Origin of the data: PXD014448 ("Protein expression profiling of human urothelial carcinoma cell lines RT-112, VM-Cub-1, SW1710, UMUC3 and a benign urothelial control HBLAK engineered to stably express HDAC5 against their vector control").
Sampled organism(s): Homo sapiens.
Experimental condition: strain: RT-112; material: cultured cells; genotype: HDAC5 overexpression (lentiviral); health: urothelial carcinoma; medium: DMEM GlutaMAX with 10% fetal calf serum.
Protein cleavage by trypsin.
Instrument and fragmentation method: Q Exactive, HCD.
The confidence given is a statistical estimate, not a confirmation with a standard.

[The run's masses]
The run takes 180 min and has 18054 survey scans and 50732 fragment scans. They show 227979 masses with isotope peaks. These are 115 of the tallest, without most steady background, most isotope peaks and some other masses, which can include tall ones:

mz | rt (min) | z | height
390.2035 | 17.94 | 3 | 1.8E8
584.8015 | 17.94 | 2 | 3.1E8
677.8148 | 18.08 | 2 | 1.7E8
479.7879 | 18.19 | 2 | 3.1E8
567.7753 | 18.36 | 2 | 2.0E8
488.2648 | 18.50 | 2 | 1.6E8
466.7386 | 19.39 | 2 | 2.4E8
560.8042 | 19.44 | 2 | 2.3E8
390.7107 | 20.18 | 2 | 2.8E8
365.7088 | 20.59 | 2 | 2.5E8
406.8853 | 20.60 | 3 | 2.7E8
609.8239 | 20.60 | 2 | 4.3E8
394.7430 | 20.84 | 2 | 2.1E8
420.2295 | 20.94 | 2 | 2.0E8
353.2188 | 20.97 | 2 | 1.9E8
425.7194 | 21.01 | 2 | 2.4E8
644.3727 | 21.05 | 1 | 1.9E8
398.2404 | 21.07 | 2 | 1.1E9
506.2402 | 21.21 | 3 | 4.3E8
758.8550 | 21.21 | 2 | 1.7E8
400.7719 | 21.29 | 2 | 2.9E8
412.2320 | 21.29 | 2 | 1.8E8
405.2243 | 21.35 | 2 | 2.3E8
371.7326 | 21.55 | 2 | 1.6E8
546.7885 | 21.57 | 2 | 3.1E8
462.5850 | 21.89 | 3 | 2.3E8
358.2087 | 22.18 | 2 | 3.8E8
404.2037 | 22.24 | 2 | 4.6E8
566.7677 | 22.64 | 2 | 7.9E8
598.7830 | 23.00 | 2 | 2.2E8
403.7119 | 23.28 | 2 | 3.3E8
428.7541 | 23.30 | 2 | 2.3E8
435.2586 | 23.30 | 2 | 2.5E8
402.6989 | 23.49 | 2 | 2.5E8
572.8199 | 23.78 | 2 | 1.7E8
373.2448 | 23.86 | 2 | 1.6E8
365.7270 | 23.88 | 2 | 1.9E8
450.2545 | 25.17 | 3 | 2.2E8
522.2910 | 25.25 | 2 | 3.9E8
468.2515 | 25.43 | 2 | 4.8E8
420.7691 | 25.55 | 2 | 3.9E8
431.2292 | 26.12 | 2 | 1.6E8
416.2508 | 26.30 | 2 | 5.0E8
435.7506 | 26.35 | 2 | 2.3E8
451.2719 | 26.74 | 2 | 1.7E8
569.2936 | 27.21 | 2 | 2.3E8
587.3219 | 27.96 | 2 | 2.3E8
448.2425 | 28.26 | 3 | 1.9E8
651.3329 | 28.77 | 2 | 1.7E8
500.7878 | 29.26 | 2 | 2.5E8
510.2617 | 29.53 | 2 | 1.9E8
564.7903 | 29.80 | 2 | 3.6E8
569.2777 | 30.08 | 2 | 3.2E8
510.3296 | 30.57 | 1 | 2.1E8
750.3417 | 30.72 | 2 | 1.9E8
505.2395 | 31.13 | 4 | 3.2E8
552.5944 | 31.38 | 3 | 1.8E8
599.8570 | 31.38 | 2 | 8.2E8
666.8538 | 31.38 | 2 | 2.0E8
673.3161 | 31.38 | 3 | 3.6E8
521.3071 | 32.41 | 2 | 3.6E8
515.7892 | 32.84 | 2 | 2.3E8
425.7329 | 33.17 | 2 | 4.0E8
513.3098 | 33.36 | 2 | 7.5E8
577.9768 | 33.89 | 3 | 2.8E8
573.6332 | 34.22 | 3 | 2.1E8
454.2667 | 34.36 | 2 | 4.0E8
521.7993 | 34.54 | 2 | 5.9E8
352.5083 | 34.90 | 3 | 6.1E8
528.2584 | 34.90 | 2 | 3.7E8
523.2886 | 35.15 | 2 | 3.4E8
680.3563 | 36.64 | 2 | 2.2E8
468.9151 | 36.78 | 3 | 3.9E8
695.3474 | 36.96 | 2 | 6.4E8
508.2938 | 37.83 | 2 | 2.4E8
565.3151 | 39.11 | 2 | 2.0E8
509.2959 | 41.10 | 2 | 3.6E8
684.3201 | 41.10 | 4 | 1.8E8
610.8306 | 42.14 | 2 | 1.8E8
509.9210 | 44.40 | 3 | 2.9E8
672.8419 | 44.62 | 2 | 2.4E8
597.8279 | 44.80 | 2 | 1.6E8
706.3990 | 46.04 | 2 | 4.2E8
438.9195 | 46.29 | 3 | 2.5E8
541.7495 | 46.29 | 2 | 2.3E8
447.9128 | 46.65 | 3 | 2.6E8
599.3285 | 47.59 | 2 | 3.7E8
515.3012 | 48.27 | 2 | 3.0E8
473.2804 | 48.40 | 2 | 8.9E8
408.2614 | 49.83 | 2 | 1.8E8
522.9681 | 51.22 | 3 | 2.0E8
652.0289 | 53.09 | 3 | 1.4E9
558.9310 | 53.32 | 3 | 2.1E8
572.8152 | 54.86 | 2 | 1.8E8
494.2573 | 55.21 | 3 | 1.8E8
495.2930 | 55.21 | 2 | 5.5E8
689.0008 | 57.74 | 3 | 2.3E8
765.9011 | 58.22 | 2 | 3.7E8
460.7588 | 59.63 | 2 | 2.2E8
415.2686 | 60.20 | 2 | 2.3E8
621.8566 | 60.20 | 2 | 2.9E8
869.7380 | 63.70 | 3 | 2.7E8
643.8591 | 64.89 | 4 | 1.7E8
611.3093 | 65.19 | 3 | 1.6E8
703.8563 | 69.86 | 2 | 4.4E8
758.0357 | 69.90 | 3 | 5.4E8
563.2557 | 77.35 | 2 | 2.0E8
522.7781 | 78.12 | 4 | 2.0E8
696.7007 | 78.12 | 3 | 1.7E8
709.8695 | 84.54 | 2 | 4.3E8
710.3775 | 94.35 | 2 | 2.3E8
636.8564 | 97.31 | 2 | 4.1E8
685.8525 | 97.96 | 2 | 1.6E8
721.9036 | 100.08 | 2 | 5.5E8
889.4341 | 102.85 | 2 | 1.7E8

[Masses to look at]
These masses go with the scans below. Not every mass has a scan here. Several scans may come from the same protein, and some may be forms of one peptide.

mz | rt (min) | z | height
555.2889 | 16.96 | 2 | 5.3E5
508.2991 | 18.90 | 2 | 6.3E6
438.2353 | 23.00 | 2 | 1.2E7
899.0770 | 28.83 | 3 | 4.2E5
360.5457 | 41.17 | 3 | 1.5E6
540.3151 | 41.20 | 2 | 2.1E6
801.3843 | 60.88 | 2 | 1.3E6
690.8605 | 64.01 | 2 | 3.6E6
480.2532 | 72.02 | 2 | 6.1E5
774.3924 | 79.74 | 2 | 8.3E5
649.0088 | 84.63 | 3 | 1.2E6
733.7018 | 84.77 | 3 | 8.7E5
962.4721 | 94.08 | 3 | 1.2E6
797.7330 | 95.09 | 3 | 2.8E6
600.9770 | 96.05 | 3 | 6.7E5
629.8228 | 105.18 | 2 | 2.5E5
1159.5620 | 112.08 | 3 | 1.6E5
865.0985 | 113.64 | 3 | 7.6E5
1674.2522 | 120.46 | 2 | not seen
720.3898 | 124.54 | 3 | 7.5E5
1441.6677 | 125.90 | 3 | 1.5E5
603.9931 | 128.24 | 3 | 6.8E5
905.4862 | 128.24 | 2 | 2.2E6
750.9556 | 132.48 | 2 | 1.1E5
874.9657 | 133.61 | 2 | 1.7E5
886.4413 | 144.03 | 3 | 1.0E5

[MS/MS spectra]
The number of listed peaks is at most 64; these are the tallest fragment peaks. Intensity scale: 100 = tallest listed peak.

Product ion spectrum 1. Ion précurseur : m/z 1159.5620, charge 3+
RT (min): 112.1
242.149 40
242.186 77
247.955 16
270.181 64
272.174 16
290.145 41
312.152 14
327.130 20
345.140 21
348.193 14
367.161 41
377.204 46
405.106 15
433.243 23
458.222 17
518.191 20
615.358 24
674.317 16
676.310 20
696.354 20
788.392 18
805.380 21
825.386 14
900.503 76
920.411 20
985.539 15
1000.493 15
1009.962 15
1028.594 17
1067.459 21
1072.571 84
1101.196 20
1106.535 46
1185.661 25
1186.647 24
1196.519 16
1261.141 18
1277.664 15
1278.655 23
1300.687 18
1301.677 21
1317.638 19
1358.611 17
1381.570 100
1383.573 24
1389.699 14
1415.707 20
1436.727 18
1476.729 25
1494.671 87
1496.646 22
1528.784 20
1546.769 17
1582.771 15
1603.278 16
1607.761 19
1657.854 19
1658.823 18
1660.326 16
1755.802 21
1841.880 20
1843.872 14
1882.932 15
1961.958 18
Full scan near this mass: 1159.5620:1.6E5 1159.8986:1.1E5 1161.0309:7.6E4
ID: unidentified

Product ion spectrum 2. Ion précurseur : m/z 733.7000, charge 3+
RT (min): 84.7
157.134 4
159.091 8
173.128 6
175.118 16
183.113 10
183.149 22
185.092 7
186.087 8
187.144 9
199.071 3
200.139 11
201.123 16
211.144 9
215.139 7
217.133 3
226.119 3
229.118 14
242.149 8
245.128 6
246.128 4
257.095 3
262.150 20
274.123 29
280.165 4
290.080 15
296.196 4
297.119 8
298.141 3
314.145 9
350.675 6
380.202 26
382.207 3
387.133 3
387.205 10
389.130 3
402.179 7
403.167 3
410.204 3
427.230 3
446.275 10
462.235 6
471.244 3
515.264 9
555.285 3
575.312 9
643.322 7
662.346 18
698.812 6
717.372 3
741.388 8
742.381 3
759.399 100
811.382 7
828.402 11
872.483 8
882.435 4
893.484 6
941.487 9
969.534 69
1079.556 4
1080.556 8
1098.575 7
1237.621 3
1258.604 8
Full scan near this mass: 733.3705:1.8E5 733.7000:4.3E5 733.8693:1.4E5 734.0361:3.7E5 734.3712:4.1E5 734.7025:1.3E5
ID: LC[Carbamidomethyl]LQQGQLC[Carbamidomethyl]EPLPSLAESR (confidence 99%)
Source protein: Nicotinate phosphoribosyltransferase (NAPRT, Q6XQN6)
Fragment annotation: 175.118 y1; 262.150 y2; 462.235 y4; 575.312 y5; 662.346 y6; 759.399 y7; 380.202 y7++; 872.483 y8; 969.534 y9; 1098.575 y10; 1258.604 y11; 274.123 b2; 387.205 b3; 515.264 b4; 643.322 b5; 828.402 b7; 941.487 b8; 741.388 y7-H2O; 1080.556 y10-H2O; 811.382 b7-NH3; 246.128 a2; 173.128 internal SL-CO; 183.113 internal SL-H2O; 183.149 internal PL-CO; 185.092 internal PS; 186.087 internal QG; 201.123 internal SL; 211.144 internal PL; 242.149 internal LQ; 290.080 internal C[Carbamidomethyl]E; 314.145 internal QQG; 387.133 internal C[Carbamidomethyl]EP; 402.179 internal C[Carbamidomethyl]LQ; 403.167 internal LC[Carbamidomethyl]E; 427.230 internal LQQG
Looks chimeric with: LDSADANFSVWIK (2+), giving 229.118 b2; 446.275 y3; 893.484 y7; 1079.556 y9; 1237.621 y11

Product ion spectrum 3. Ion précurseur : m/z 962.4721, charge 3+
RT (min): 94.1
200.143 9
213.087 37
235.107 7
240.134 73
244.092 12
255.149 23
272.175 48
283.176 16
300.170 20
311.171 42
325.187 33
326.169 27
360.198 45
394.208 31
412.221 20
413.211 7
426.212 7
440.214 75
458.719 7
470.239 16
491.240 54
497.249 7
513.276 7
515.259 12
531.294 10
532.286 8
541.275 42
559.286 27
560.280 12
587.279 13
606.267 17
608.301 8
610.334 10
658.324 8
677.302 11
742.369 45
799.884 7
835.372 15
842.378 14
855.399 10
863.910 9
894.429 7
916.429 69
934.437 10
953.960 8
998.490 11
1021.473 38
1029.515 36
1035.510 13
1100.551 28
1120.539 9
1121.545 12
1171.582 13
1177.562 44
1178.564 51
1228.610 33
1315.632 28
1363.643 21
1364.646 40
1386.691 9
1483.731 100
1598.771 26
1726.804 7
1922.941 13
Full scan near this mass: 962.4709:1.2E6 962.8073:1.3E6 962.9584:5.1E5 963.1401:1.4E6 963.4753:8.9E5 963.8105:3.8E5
ID: WLPAAATFPVQDPASGAALGM[Carbamidomethyl]VADC[Carbamidomethyl]GVR (confidence 35%)
Source protein: Succinate-semialdehyde dehydrogenase, mitochondrial (ALDH5A1, P51649), if the peptide is right
Fragment annotation: 491.240 y4; 606.267 y5; 677.302 y6; 916.429 y18++; 300.170 b2; 610.334 b6; 1315.632 y13-H2O; 272.175 a2

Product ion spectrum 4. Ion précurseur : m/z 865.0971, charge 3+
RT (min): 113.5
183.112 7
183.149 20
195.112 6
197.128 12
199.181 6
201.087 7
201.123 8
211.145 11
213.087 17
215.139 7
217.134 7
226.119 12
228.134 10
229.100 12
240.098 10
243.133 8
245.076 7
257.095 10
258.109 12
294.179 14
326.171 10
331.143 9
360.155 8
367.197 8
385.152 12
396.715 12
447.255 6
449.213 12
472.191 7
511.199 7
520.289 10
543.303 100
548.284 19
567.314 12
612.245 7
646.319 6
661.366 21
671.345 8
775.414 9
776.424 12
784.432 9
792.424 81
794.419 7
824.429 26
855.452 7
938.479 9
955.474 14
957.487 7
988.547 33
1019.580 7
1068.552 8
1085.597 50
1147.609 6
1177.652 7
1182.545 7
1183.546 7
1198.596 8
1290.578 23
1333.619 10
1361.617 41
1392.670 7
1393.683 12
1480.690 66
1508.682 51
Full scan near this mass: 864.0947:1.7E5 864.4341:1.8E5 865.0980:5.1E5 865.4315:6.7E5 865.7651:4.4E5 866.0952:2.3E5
ID: C[Pyro-carbamidomethyl]LQSGTLFRDEAFPPVPQSLGYK (confidence 40%)
Source protein: Calpain-1 catalytic subunit (CAPN1, P07384), if the peptide is right
Fragment annotation: 367.197 y3; 567.314 y5; 792.424 y7; 396.715 y7++; 988.547 y9; 1085.597 y10; 543.303 y10++; 257.095 b2; 385.152 b3; 472.191 b4; 1290.578 b11; 1361.617 b12; 1508.682 b13; 511.199 b5-H2O; 612.245 b6-H2O; 229.100 a2; 1333.619 a12; 1480.690 a13; 183.112 internal SL-H2O; 195.112 internal PP; 197.128 internal PV; 201.087 internal EA; 201.123 internal SL; 215.139 internal TL; 226.119 internal PQ; 245.076 internal DE; 294.179 internal PPV; 646.319 internal PQSLGY

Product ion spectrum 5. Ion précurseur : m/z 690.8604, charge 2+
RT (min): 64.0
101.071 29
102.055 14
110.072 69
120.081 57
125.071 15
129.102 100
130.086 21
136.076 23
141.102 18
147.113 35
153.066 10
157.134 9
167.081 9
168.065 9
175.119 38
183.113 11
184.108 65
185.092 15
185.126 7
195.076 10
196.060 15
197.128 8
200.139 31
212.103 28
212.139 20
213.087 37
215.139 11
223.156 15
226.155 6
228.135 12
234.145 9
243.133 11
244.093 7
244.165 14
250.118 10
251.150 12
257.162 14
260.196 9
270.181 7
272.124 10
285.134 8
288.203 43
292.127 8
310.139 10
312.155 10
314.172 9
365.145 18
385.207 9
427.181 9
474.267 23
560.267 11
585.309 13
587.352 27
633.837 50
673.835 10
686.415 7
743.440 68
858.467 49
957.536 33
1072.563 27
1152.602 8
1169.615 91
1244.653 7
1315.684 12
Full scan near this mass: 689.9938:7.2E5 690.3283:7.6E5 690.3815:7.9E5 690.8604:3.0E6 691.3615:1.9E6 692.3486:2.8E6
ID: NPPDVDGVIGEIR (confidence 99%)
Source protein: Myelin protein zero-like protein 2 (MPZL2, O60487)
Fragment annotation: 175.119 y1; 288.203 y2; 474.267 y4; 587.352 y5; 686.415 y6; 743.440 y7; 858.467 y8; 957.536 y9; 1072.563 y10; 1169.615 y11; 585.309 y11++; 633.837 y12++; 212.103 b2; 195.076 b2-NH3; 292.127 b3-NH3; 184.108 a2; 185.092 internal PD-CO; 213.087 internal PD; 215.139 internal EI-CO; 243.133 internal EI; 270.181 internal GVI; 272.124 internal VDG; 310.139 internal PPD; 312.155 internal PDV; 385.207 internal DGVI; 427.181 internal PDVD; 102.055 immonium E

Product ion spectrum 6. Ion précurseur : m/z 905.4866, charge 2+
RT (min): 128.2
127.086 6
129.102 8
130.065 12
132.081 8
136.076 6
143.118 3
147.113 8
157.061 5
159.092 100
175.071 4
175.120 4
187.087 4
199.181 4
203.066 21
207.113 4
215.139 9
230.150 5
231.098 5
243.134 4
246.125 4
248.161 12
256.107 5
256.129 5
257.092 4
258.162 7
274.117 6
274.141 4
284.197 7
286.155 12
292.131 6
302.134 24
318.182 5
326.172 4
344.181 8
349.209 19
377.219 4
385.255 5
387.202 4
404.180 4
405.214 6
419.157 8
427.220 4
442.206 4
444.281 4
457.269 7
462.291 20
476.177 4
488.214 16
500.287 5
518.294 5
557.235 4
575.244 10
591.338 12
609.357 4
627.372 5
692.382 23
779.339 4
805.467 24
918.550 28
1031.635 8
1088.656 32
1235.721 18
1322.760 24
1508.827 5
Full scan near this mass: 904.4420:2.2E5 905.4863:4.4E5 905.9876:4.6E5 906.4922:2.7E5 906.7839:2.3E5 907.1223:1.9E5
ID: SDVWSFGILLTELTTK (confidence 99%)
Source protein: Proto-oncogene tyrosine-protein kinase Src (SRC, P12931)
Fragment annotation: 147.113 y1; 248.161 y2; 349.209 y3; 462.291 y4; 591.338 y5; 692.382 y6; 805.467 y7; 918.550 y8; 1031.635 y9; 1088.656 y10; 1235.721 y11; 1322.760 y12; 1508.827 y13; 203.066 b2; 302.134 b3; 488.214 b4; 575.244 b5; 779.339 b7; 129.102 y1-H2O; 230.150 y2-H2O; 444.281 y4-H2O; 609.357 y11-H2O++; 557.235 b5-H2O; 175.071 a2; 274.141 a3; 215.139 internal LT; 231.098 internal TE; 243.134 internal EL; 246.125 internal WS-CO; 256.107 internal WS-H2O; 258.162 internal VW-CO; 274.117 internal WS; 284.197 internal GIL; 286.155 internal VW; 292.131 internal SFG; 318.182 internal FGI; 326.172 internal LTE-H2O; 344.181 internal LTE; 405.214 internal SFGI; 159.092 immonium W

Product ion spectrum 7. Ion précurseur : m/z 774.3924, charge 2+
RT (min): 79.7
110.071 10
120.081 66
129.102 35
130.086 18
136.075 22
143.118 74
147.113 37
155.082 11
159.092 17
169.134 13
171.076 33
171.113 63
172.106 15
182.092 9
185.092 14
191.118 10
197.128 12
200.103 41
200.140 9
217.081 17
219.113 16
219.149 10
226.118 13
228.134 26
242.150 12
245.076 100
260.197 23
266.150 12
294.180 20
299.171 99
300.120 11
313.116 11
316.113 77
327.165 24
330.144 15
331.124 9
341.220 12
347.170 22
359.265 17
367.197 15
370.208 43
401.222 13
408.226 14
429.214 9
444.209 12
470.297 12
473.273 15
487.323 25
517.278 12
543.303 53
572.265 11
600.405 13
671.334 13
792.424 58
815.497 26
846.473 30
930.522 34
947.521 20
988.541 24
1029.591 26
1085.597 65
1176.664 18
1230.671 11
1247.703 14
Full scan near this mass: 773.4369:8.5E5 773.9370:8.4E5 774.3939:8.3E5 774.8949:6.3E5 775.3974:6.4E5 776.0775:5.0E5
ID: DEAFPPVPQSLGYK (confidence 99%)
Source protein: Calpain-1 catalytic subunit (CAPN1, P07384)
Fragment annotation: 147.113 y1; 367.197 y3; 792.424 y7; 988.541 y9; 1085.597 y10; 543.303 y10++; 245.076 b2; 316.113 b3; 129.102 y1-H2O; 130.086 y1-NH3; 217.081 a2; 294.180 internal PPV; 120.081 immonium F; 136.075 immonium Y
Looks chimeric with: AVQAFVDGSAIQVLK (2+), giving 171.113 b2; 260.197 y2; 299.171 b3; 359.265 y3; 370.208 b4; 487.323 y4; 517.278 b5; 600.405 y5; 815.497 y8; 930.522 y9; 1029.591 y10; 1176.664 y11; 1247.703 y12

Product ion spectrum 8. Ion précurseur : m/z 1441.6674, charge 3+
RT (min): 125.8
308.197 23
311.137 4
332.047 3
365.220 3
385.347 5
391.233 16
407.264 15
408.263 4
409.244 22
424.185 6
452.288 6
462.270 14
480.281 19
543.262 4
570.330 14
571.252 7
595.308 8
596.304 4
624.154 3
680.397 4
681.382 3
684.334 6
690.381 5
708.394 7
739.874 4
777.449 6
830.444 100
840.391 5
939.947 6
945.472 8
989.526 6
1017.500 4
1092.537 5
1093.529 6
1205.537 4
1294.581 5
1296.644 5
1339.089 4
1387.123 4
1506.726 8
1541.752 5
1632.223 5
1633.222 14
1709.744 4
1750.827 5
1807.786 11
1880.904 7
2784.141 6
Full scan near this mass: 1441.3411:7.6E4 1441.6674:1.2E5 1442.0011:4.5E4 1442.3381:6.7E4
ID: DIPPLTAPVTPDSGYSSAHAEATYEEDWEVFDPYYFIK with an M+2 precursor (confidence 60%)
Source protein: CTD small phosphatase-like protein 2 (CTDSPL2, Q05D32), if the peptide is right
Fragment annotation: 407.264 y3; 570.330 y4; 830.444 y6; 945.472 y7; 1092.537 y8; 596.304 y9++; 1506.726 y11; 708.394 b7; 690.381 b7-H2O; 680.397 a7; 308.197 internal IPP; 409.244 internal PPLT; 424.185 internal PYY; 480.281 internal PPLTA; 571.252 internal PYYF; 684.334 internal PYYFI

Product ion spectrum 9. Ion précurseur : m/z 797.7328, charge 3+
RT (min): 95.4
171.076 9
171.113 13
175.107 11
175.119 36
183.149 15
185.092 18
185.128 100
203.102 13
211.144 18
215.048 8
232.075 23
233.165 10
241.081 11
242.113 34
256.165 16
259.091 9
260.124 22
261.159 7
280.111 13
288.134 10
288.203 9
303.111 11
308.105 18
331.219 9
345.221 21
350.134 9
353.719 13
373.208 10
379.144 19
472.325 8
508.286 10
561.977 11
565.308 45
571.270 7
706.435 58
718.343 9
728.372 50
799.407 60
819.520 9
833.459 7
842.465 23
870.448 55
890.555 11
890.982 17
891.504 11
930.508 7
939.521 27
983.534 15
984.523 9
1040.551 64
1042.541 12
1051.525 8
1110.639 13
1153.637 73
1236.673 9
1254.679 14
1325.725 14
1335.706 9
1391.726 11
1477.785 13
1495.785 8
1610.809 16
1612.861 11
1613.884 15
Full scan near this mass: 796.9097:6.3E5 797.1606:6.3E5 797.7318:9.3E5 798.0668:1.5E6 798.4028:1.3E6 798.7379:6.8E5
ID: LAAC[Carbamidomethyl]FLDSM[Carbamidomethyl]ATLGLAAYGYGIR (confidence 20%); else LAAC[Carbamidomethyl]FLD[Carbamidomethyl]SMATLGLAAYGYGIR (confidence 10%)
Source protein: Glycogen phosphorylase, liver form (PYGL, P06737) (or a close relative), if the peptide is right
Fragment annotation (top candidate): 175.119 y1; 288.203 y2; 345.221 y3; 508.286 y4; 565.308 y5; 728.372 y6; 799.407 y7; 870.448 y8; 983.534 y9; 1040.551 y10; 1153.637 y11; 1254.679 y12; 1325.725 y13; 185.128 b2; 256.165 b3; 1236.673 y12-H2O; 1495.785 y14-H2O; 171.113 internal LG; 232.075 internal AC[Carbamidomethyl]; 233.165 internal FL-CO; 261.159 internal FL; 280.111 internal C[Carbamidomethyl]F-CO; 303.111 internal AAC[Carbamidomethyl]; 308.105 internal C[Carbamidomethyl]F; 379.144 internal AC[Carbamidomethyl]F

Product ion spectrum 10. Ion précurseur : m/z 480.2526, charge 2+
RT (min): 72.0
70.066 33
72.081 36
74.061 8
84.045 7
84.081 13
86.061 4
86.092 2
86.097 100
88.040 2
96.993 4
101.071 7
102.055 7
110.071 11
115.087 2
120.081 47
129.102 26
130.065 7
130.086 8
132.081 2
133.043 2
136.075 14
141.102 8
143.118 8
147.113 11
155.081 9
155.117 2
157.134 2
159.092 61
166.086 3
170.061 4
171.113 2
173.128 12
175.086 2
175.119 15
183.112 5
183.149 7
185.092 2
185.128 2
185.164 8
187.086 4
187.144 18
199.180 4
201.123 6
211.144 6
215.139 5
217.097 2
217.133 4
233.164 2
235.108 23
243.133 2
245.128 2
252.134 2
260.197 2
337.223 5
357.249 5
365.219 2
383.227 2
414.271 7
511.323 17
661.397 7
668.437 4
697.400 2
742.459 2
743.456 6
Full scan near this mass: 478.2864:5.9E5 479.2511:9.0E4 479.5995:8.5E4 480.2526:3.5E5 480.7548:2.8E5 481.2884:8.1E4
ID: DFWPGPLK (confidence 99%)
Source protein: Dual oxidase 1 (DUOX1, Q9NRD9)
Fragment annotation: 147.113 y1; 260.197 y2; 357.249 y3; 414.271 y4; 511.323 y5; 697.400 y6; 129.102 y1-H2O; 130.086 y1-NH3; 88.040 a1; 235.108 a2; 155.081 internal PG; 183.149 internal PL-CO; 211.144 internal PL; 252.134 internal PGP; 365.219 internal PGPL; 70.066 immonium P; 84.081 immonium K-NH3; 86.097 immonium L/I; 120.081 immonium F; 159.092 immonium W

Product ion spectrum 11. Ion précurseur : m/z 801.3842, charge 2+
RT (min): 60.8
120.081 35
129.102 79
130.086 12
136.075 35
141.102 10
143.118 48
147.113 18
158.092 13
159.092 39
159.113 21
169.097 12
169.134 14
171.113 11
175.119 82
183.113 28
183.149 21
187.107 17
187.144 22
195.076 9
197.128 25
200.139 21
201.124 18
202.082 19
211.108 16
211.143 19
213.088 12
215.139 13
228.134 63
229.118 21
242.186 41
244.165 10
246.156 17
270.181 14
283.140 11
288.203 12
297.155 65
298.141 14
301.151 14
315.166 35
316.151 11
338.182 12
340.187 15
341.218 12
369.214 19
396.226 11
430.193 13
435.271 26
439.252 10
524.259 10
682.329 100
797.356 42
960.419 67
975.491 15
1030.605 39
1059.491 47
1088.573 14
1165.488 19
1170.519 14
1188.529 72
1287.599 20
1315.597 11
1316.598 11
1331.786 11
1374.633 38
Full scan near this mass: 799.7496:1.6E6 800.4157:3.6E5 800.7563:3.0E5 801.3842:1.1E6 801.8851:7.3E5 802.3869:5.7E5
ID: INSVEVYDGTWYR (confidence 99%)
Source protein: Inactive tyrosine-protein kinase 7 (PTK7, Q13308)
Fragment annotation: 175.119 y1; 338.182 y2; 524.259 y3; 682.329 y5; 797.356 y6; 960.419 y7; 1059.491 y8; 1188.529 y9; 1287.599 y10; 1374.633 y11; 228.134 b2; 315.166 b3; 158.092 y1-NH3; 1170.519 y9-H2O; 211.108 b2-NH3; 297.155 b3-H2O; 298.141 b3-NH3; 396.226 b4-H2O; 200.139 a2; 159.113 internal SV-CO; 169.097 internal SV-H2O; 187.107 internal SV; 201.124 internal VE-CO; 202.082 internal NS; 229.118 internal VE; 283.140 internal NSV-H2O; 301.151 internal NSV; 316.151 internal SVE; 430.193 internal NSVE; 136.075 immonium Y; 159.092 immonium W

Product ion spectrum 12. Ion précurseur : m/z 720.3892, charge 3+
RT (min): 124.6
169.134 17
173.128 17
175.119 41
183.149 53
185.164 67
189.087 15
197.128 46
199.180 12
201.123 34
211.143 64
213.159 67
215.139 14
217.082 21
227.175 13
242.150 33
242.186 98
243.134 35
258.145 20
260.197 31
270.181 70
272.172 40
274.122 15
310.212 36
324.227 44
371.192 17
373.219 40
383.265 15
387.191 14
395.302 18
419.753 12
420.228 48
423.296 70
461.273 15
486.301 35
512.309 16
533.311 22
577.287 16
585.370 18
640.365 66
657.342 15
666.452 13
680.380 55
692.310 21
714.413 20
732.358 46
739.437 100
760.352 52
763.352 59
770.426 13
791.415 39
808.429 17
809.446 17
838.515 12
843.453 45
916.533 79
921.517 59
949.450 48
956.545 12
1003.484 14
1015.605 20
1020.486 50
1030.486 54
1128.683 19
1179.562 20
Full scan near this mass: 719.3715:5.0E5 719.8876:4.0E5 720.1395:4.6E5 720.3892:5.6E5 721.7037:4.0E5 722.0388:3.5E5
ID: [Carbamidomethyl]-LVLEQVVTSIASVADTAEEK (confidence 70%)
Source protein: Importin-5 (IPO5, O00410), if the peptide is right
Fragment annotation: 577.287 y5; 692.310 y6; 763.352 y7; 949.450 y9; 1020.486 y10; 270.181 b2; 383.265 b3; 512.309 b4; 640.365 b5; 739.437 b6; 838.515 b7; 258.145 y2-H2O; 387.191 y3-H2O; 242.186 a2; 371.192 internal LEQ

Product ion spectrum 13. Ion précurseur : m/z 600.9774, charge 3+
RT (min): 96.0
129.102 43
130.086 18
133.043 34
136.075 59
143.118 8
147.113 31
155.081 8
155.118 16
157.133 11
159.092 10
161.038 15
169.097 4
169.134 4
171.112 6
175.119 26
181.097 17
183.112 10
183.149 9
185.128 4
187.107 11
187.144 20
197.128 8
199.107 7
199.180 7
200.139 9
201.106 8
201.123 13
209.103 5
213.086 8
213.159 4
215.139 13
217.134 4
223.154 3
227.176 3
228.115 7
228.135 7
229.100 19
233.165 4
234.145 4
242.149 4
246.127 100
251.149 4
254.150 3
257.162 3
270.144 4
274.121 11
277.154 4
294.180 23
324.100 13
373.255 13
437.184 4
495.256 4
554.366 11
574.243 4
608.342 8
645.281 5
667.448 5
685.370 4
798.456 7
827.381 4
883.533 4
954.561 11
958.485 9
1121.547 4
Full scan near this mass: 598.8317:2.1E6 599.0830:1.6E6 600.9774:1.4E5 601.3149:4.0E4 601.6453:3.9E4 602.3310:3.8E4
ID: C[Carbamidomethyl]IYC[Carbamidomethyl]IHALSLYLFK (confidence 90%)
Source protein: Ras GTPase-activating-like protein IQGAP1 (IQGAP1, P46940)
Fragment annotation: 147.113 y1; 294.180 y2; 883.533 y7; 954.561 y8; 274.121 b2; 437.184 b3; 129.102 y1-H2O; 130.086 y1-NH3; 277.154 y2-NH3; 133.043 a1; 246.127 a2; 574.243 internal YC[Carbamidomethyl]IH; 136.075 immonium Y

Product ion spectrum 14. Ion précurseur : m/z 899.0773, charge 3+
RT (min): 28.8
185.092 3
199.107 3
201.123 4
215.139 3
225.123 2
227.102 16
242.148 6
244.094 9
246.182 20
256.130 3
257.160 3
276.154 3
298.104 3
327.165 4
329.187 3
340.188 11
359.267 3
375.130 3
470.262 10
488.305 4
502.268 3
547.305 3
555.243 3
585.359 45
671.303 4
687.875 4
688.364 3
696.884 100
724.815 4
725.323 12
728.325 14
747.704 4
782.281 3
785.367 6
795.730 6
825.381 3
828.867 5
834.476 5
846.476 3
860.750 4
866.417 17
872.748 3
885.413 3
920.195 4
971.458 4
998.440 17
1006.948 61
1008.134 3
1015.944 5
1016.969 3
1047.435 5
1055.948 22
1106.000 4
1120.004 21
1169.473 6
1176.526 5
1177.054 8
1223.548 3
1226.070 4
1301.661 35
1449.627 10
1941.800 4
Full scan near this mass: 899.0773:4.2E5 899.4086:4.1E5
ID: LGADESEEEGRRGS[Phospho]LSNAGDPEIVK (confidence 60%); else LGADES[Phospho]EEEGRRGSLSNAGDPEIVK (confidence 25%)
Source protein: Nardilysin (NRDC, O43847)
Fragment annotation (top candidate): 246.182 y2; 359.267 y3; 488.305 y4; 585.359 y5; 242.148 b3; 998.440 b19++; 1055.948 b20++; 555.243 b6-H2O; 728.325 b14-H3PO4++; 885.413 b17-H3PO4++; 1006.948 b20-H3PO4++; 1047.435 b20-NH3++; 1120.004 b22-H3PO4++; 1176.526 b23-H3PO4++; 1226.070 b24-H3PO4++; 866.417 parent-H3PO4+++; 199.107 internal PE-CO; 201.123 internal LS; 227.102 internal PE; 244.094 internal GAD; 340.188 internal PEI

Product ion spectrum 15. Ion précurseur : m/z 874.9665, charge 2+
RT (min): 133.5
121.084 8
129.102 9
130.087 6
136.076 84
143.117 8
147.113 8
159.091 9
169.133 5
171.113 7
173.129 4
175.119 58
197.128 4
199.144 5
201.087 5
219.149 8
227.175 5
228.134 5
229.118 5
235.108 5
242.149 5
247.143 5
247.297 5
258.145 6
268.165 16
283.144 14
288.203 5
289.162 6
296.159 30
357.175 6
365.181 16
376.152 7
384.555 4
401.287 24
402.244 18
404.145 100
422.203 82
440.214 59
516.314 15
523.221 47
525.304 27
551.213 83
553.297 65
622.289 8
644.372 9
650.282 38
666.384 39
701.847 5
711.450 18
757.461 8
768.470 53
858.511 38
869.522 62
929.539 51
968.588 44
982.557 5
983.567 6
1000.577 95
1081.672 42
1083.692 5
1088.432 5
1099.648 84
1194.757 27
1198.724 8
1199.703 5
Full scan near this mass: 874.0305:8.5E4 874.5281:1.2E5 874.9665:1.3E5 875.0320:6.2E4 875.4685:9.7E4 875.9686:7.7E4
ID: [Gln->pyro-Glu]-QEYFVVAATLQDIIR (confidence 99%)
Source protein: Glycogen phosphorylase, liver form (PYGL, P06737) (or a close relative)
Fragment annotation: 175.119 y1; 288.203 y2; 401.287 y3; 516.314 y4; 644.372 y5; 757.461 y6; 858.511 y7; 929.539 y8; 1000.577 y9; 1099.648 y10; 1198.724 y11; 404.145 b3; 551.213 b4; 650.282 b5; 376.152 a3; 523.221 a4; 622.289 a5; 143.117 internal VA-CO; 171.113 internal VA; 199.144 internal VV; 219.149 internal FV-CO; 227.175 internal II; 229.118 internal DI; 242.149 internal LQ; 247.143 internal FV; 357.175 internal LQD; 136.076 immonium Y

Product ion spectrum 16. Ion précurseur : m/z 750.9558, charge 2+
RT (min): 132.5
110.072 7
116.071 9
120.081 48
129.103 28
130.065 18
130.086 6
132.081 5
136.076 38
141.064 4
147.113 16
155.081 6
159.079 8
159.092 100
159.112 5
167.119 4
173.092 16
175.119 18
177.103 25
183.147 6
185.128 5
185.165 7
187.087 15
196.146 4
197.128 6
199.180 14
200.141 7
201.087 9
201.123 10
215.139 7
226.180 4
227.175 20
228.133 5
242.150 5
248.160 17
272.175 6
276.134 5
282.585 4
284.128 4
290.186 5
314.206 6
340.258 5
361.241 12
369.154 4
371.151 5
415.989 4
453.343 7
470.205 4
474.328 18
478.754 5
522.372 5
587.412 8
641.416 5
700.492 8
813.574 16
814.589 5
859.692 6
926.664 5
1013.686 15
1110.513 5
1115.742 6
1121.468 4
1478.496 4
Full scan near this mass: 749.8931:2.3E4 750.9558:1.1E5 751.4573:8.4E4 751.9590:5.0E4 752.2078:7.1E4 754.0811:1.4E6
ID: EAWTSLLLLLLTK (confidence 99%)
Source protein: Brefeldin A-inhibited guanine nucleotide-exchange protein 2 (ARFGEF2, Q9Y6D5)
Fragment annotation: 147.113 y1; 248.160 y2; 361.241 y3; 474.328 y4; 587.412 y5; 700.492 y6; 813.574 y7; 926.664 y8; 1013.686 y9; 201.087 b2; 129.103 y1-H2O; 130.086 y1-NH3; 369.154 b3-H2O; 470.205 b4-H2O; 173.092 a2; 314.206 internal SLL; 340.258 internal LLL; 453.343 internal LLLL; 159.092 immonium W

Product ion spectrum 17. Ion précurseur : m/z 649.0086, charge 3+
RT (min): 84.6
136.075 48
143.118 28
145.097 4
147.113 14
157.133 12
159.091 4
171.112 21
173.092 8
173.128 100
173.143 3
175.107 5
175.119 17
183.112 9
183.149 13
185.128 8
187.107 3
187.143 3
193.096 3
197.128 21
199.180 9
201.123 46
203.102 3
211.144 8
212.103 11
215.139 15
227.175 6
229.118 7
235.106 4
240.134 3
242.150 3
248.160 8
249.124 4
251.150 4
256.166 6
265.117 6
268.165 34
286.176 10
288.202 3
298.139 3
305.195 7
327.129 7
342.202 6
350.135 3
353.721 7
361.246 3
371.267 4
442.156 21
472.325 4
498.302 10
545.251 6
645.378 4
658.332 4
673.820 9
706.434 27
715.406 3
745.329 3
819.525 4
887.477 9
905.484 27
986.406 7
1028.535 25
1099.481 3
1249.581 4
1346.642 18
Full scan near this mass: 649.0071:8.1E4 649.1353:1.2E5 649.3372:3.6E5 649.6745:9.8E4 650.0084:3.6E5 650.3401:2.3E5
ID: SILTAIPNDDPYFHITK (confidence 99%)
Source protein: Conserved oligomeric Golgi complex subunit 8 (COG8, Q96MW5)
Fragment annotation: 147.113 y1; 248.160 y2; 361.246 y3; 498.302 y4; 905.484 y7; 1249.581 y10; 1346.642 y11; 673.820 y11++; 201.123 b2; 887.477 y7-H2O; 183.112 b2-H2O; 173.128 a2; 145.097 internal TA-CO; 157.133 internal AI-CO; 173.092 internal TA; 183.149 internal IP-CO; 185.128 internal AI; 187.143 internal LT-CO; 197.128 internal LT-H2O; 199.180 internal IL-CO; 211.144 internal IP; 212.103 internal PN; 215.139 internal LT; 227.175 internal IL; 251.150 internal HI; 268.165 internal LTA-H2O; 286.176 internal LTA; 327.129 internal PND; 442.156 internal PNDD; 545.251 internal PYFH; 658.332 internal PYFHI; 136.075 immonium Y

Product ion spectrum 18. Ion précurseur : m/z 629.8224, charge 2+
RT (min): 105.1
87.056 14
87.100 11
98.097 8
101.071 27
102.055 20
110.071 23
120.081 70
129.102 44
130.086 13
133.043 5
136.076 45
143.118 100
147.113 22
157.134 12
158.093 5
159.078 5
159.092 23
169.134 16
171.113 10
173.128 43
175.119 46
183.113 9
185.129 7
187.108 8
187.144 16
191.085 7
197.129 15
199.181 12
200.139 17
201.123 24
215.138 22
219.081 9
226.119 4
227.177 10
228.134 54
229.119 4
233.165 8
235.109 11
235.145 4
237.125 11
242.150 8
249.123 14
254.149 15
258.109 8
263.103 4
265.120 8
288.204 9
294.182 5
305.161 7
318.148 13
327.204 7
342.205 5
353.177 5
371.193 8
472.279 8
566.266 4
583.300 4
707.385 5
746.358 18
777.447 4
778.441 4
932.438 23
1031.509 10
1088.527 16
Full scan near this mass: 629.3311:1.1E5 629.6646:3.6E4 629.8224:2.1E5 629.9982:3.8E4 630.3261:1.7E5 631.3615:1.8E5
ID: [Carbamidomethyl]-LGVWYNFFR (confidence 85%)
Source protein: Peroxiredoxin-like 2A (PRXL2A, Q9BRX8)
Fragment annotation: 175.119 y1; 583.300 y4; 746.358 y5; 932.438 y6; 1031.509 y7; 1088.527 y8; 171.113 b1; 228.134 b2; 327.204 b3; 158.093 y1-NH3; 305.161 y2-NH3; 566.266 y4-NH3; 143.118 a1; 200.139 a2; 87.056 immonium N; 120.081 immonium F; 136.076 immonium Y; 159.092 immonium W

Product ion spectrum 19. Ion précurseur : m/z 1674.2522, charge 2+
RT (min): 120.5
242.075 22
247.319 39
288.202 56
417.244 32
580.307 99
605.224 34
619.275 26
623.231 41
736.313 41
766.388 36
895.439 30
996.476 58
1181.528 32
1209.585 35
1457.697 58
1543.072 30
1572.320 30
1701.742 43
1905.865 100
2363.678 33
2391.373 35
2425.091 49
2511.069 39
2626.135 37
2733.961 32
ID: VNGSYEALSGGSTSEGFEDFTGGVTEWYELR with an M+3 precursor (confidence 70%); else VN[Deamidated]GSYEALSGGSTSEGFEDFTGGVTEWYELR with an M+2 precursor (confidence 20%)
Source protein: Calpain-1 catalytic subunit (CAPN1, P07384)
Fragment annotation (top candidate): 288.202 y2; 417.244 y3; 580.307 y4; 766.388 y5; 895.439 y6; 996.476 y7; 1209.585 y10; 1457.697 y12; 1905.865 y16; 2511.069 y23

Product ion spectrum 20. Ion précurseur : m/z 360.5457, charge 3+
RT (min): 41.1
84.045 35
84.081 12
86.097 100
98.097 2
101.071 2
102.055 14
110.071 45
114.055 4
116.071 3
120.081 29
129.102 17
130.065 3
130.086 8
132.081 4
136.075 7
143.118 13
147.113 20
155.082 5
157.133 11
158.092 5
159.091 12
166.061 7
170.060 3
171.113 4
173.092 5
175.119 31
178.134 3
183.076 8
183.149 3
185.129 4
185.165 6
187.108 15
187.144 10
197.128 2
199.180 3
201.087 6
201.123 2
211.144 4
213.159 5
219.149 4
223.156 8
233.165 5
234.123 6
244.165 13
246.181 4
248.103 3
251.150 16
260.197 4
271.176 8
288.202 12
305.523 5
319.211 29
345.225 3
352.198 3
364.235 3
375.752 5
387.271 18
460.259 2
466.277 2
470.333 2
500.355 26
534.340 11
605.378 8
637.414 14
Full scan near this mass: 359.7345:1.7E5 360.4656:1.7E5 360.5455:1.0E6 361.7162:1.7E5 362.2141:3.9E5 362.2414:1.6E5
ID: TNNLSKKFK (confidence 85%)
Source protein: Dystonin (DST, Q03001)
Fragment annotation: 147.113 y1; 637.414 y5; 319.211 y5++; 375.752 y6++; 129.102 y1-H2O; 130.086 y1-NH3; 84.081 immonium K-NH3; 86.097 immonium L/I; 120.081 immonium F

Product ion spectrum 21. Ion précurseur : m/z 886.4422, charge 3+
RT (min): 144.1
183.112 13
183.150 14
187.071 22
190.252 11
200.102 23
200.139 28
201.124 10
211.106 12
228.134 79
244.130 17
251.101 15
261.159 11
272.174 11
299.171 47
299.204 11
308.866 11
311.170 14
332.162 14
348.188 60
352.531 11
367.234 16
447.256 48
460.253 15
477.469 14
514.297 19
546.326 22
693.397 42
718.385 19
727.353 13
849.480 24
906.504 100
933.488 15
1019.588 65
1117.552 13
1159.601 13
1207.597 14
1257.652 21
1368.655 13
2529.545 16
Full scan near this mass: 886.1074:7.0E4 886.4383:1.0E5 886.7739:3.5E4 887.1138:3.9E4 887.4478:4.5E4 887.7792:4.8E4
ID: AWN[Deamidated]GGFSGNLEGEGFILGGVFVVGSGK with an M+1 precursor (confidence 70%); else AWNGGFSGN[Deamidated]LEGEGFILGGVFVVGSGK with an M+1 precursor (confidence 15%); else AWNGGFSGNLEGEGFILGGVFVVGSGK with an M+2 precursor (confidence 5%)
Source protein: Peroxiredoxin-like 2A (PRXL2A, Q9BRX8)
Fragment annotation (top candidate): 348.188 y4; 447.256 y5; 546.326 y6; 693.397 y7; 849.480 y9; 906.504 y10; 1019.588 y11; 228.134 internal LGG; 244.130 internal VGS

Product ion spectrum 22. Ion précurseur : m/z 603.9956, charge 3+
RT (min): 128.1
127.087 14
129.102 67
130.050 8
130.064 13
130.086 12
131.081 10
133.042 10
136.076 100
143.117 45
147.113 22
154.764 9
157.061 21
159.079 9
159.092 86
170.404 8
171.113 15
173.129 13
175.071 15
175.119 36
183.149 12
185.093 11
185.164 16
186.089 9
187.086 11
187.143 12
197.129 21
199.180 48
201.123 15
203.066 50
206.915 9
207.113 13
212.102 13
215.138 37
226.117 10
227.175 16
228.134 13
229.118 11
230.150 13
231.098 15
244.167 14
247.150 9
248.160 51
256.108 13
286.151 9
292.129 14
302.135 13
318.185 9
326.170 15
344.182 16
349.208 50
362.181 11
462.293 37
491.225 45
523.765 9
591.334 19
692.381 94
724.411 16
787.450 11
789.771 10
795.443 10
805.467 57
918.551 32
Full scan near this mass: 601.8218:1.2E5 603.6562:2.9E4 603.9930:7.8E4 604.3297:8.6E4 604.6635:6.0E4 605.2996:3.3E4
The same neutral mass as scan 6, at another charge and at about the same time. The peaks in common include scan 6's y1, y2, y3, y4, y5, y6, y7 and y8.
ID: SDVWSFGILLTELTTK (confidence 99%)
Source protein: Proto-oncogene tyrosine-protein kinase Src (SRC, P12931)
Fragment annotation: 147.113 y1; 248.160 y2; 349.208 y3; 462.293 y4; 591.334 y5; 692.381 y6; 805.467 y7; 918.551 y8; 203.066 b2; 302.135 b3; 129.102 y1-H2O; 130.086 y1-NH3; 230.150 y2-H2O; 787.450 y7-H2O; 795.443 y14-H2O++; 175.071 a2; 292.129 internal SFG; 326.170 internal LTE-H2O; 344.182 internal LTE; 159.092 immonium W

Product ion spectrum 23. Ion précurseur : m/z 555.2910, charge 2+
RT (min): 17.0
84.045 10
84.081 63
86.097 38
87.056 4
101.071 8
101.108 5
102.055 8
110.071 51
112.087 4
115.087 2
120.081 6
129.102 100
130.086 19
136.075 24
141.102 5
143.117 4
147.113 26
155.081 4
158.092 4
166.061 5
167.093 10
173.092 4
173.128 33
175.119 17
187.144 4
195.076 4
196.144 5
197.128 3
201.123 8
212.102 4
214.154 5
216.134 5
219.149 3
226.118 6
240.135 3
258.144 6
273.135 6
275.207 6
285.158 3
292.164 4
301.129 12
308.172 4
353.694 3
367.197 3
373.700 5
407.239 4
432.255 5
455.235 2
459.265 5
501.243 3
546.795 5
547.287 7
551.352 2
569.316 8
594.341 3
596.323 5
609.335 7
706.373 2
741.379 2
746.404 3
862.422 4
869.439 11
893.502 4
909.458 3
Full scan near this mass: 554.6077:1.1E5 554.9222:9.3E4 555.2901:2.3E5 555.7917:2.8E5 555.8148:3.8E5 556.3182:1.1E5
ID: SIYHYGNKK (confidence 99%)
Source protein: Lariat debranching enzyme (DBR1, Q9UK59)
Fragment annotation: 147.113 y1; 275.207 y2; 609.335 y5; 373.700 y6++; 909.458 y7; 455.235 y7++; 201.123 b2; 501.243 b4; 129.102 y1-H2O; 130.086 y1-NH3; 173.128 a2; 84.081 immonium K-NH3; 86.097 immonium L/I; 87.056 immonium N; 101.108 immonium K; 110.071 immonium H; 136.075 immonium Y

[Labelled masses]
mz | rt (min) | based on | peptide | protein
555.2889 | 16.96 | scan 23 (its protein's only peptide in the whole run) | SIYHYGNKK | DBR1 (rests on one peptide)
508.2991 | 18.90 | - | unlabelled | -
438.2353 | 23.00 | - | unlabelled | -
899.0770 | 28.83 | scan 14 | LGADESEEEGRRGS[Phospho]LSNAGDPEIVK (site uncertain) | NRDC
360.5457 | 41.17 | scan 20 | TNNLSKKFK | DST
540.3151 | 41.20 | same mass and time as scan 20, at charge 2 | TNNLSKKFK | DST
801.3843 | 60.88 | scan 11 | INSVEVYDGTWYR | PTK7
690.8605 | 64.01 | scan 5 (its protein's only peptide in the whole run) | NPPDVDGVIGEIR | MPZL2 (rests on one peptide)
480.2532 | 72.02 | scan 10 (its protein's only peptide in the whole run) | DFWPGPLK | DUOX1 (rests on one peptide)
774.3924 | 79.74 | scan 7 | DEAFPPVPQSLGYK | CAPN1
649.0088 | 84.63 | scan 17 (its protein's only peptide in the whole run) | SILTAIPNDDPYFHITK | COG8 (rests on one peptide)
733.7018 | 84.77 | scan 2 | LC[Carbamidomethyl]LQQGQLC[Carbamidomethyl]EPLPSLAESR | NAPRT
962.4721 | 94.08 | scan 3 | WLPAAATFPVQDPASGAALGM[Carbamidomethyl]VADC[Carbamidomethyl]GVR (only a guess) | ALDH5A1, if the peptide is right
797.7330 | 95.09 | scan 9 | LAAC[Carbamidomethyl]FLDSM[Carbamidomethyl]ATLGLAAYGYGIR (only a guess) | PYGL (or a close relative), if the peptide is right
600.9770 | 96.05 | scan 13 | C[Carbamidomethyl]IYC[Carbamidomethyl]IHALSLYLFK | IQGAP1
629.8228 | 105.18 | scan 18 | [Carbamidomethyl]-LGVWYNFFR | PRXL2A
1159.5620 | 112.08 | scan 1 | unlabelled | -
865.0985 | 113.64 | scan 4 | C[Pyro-carbamidomethyl]LQSGTLFRDEAFPPVPQSLGYK (only a guess) | CAPN1, if the peptide is right
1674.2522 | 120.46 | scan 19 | VNGSYEALSGGSTSEGFEDFTGGVTEWYELR with an M+3 precursor (uncertain) | CAPN1
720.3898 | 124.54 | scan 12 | [Carbamidomethyl]-LVLEQVVTSIASVADTAEEK (uncertain) | IPO5, if the peptide is right
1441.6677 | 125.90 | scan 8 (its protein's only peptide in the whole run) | DIPPLTAPVTPDSGYSSAHAEATYEEDWEVFDPYYFIK with an M+2 precursor (uncertain) | CTDSPL2, if the peptide is right (rests on one peptide)
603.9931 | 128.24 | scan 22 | SDVWSFGILLTELTTK | SRC
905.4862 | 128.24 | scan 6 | SDVWSFGILLTELTTK | SRC
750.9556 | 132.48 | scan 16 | EAWTSLLLLLLTK | ARFGEF2
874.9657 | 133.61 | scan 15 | [Gln->pyro-Glu]-QEYFVVAATLQDIIR | PYGL (or a close relative)
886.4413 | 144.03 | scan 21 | AWN[Deamidated]GGFSGNLEGEGFILGGVFVVGSGK with an M+1 precursor (uncertain) | PRXL2A

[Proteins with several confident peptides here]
- Scans 7 and 19: 2 peptides of Calpain-1 catalytic subunit (CAPN1, P07384). These scans cover residues 58-71 and 198-228 of its 714 residues. Scan 4 may belong here too.
- Scans 18 and 21: 2 peptides of Peroxiredoxin-like 2A (PRXL2A, Q9BRX8). These scans cover residues 156-191 of its 229 residues.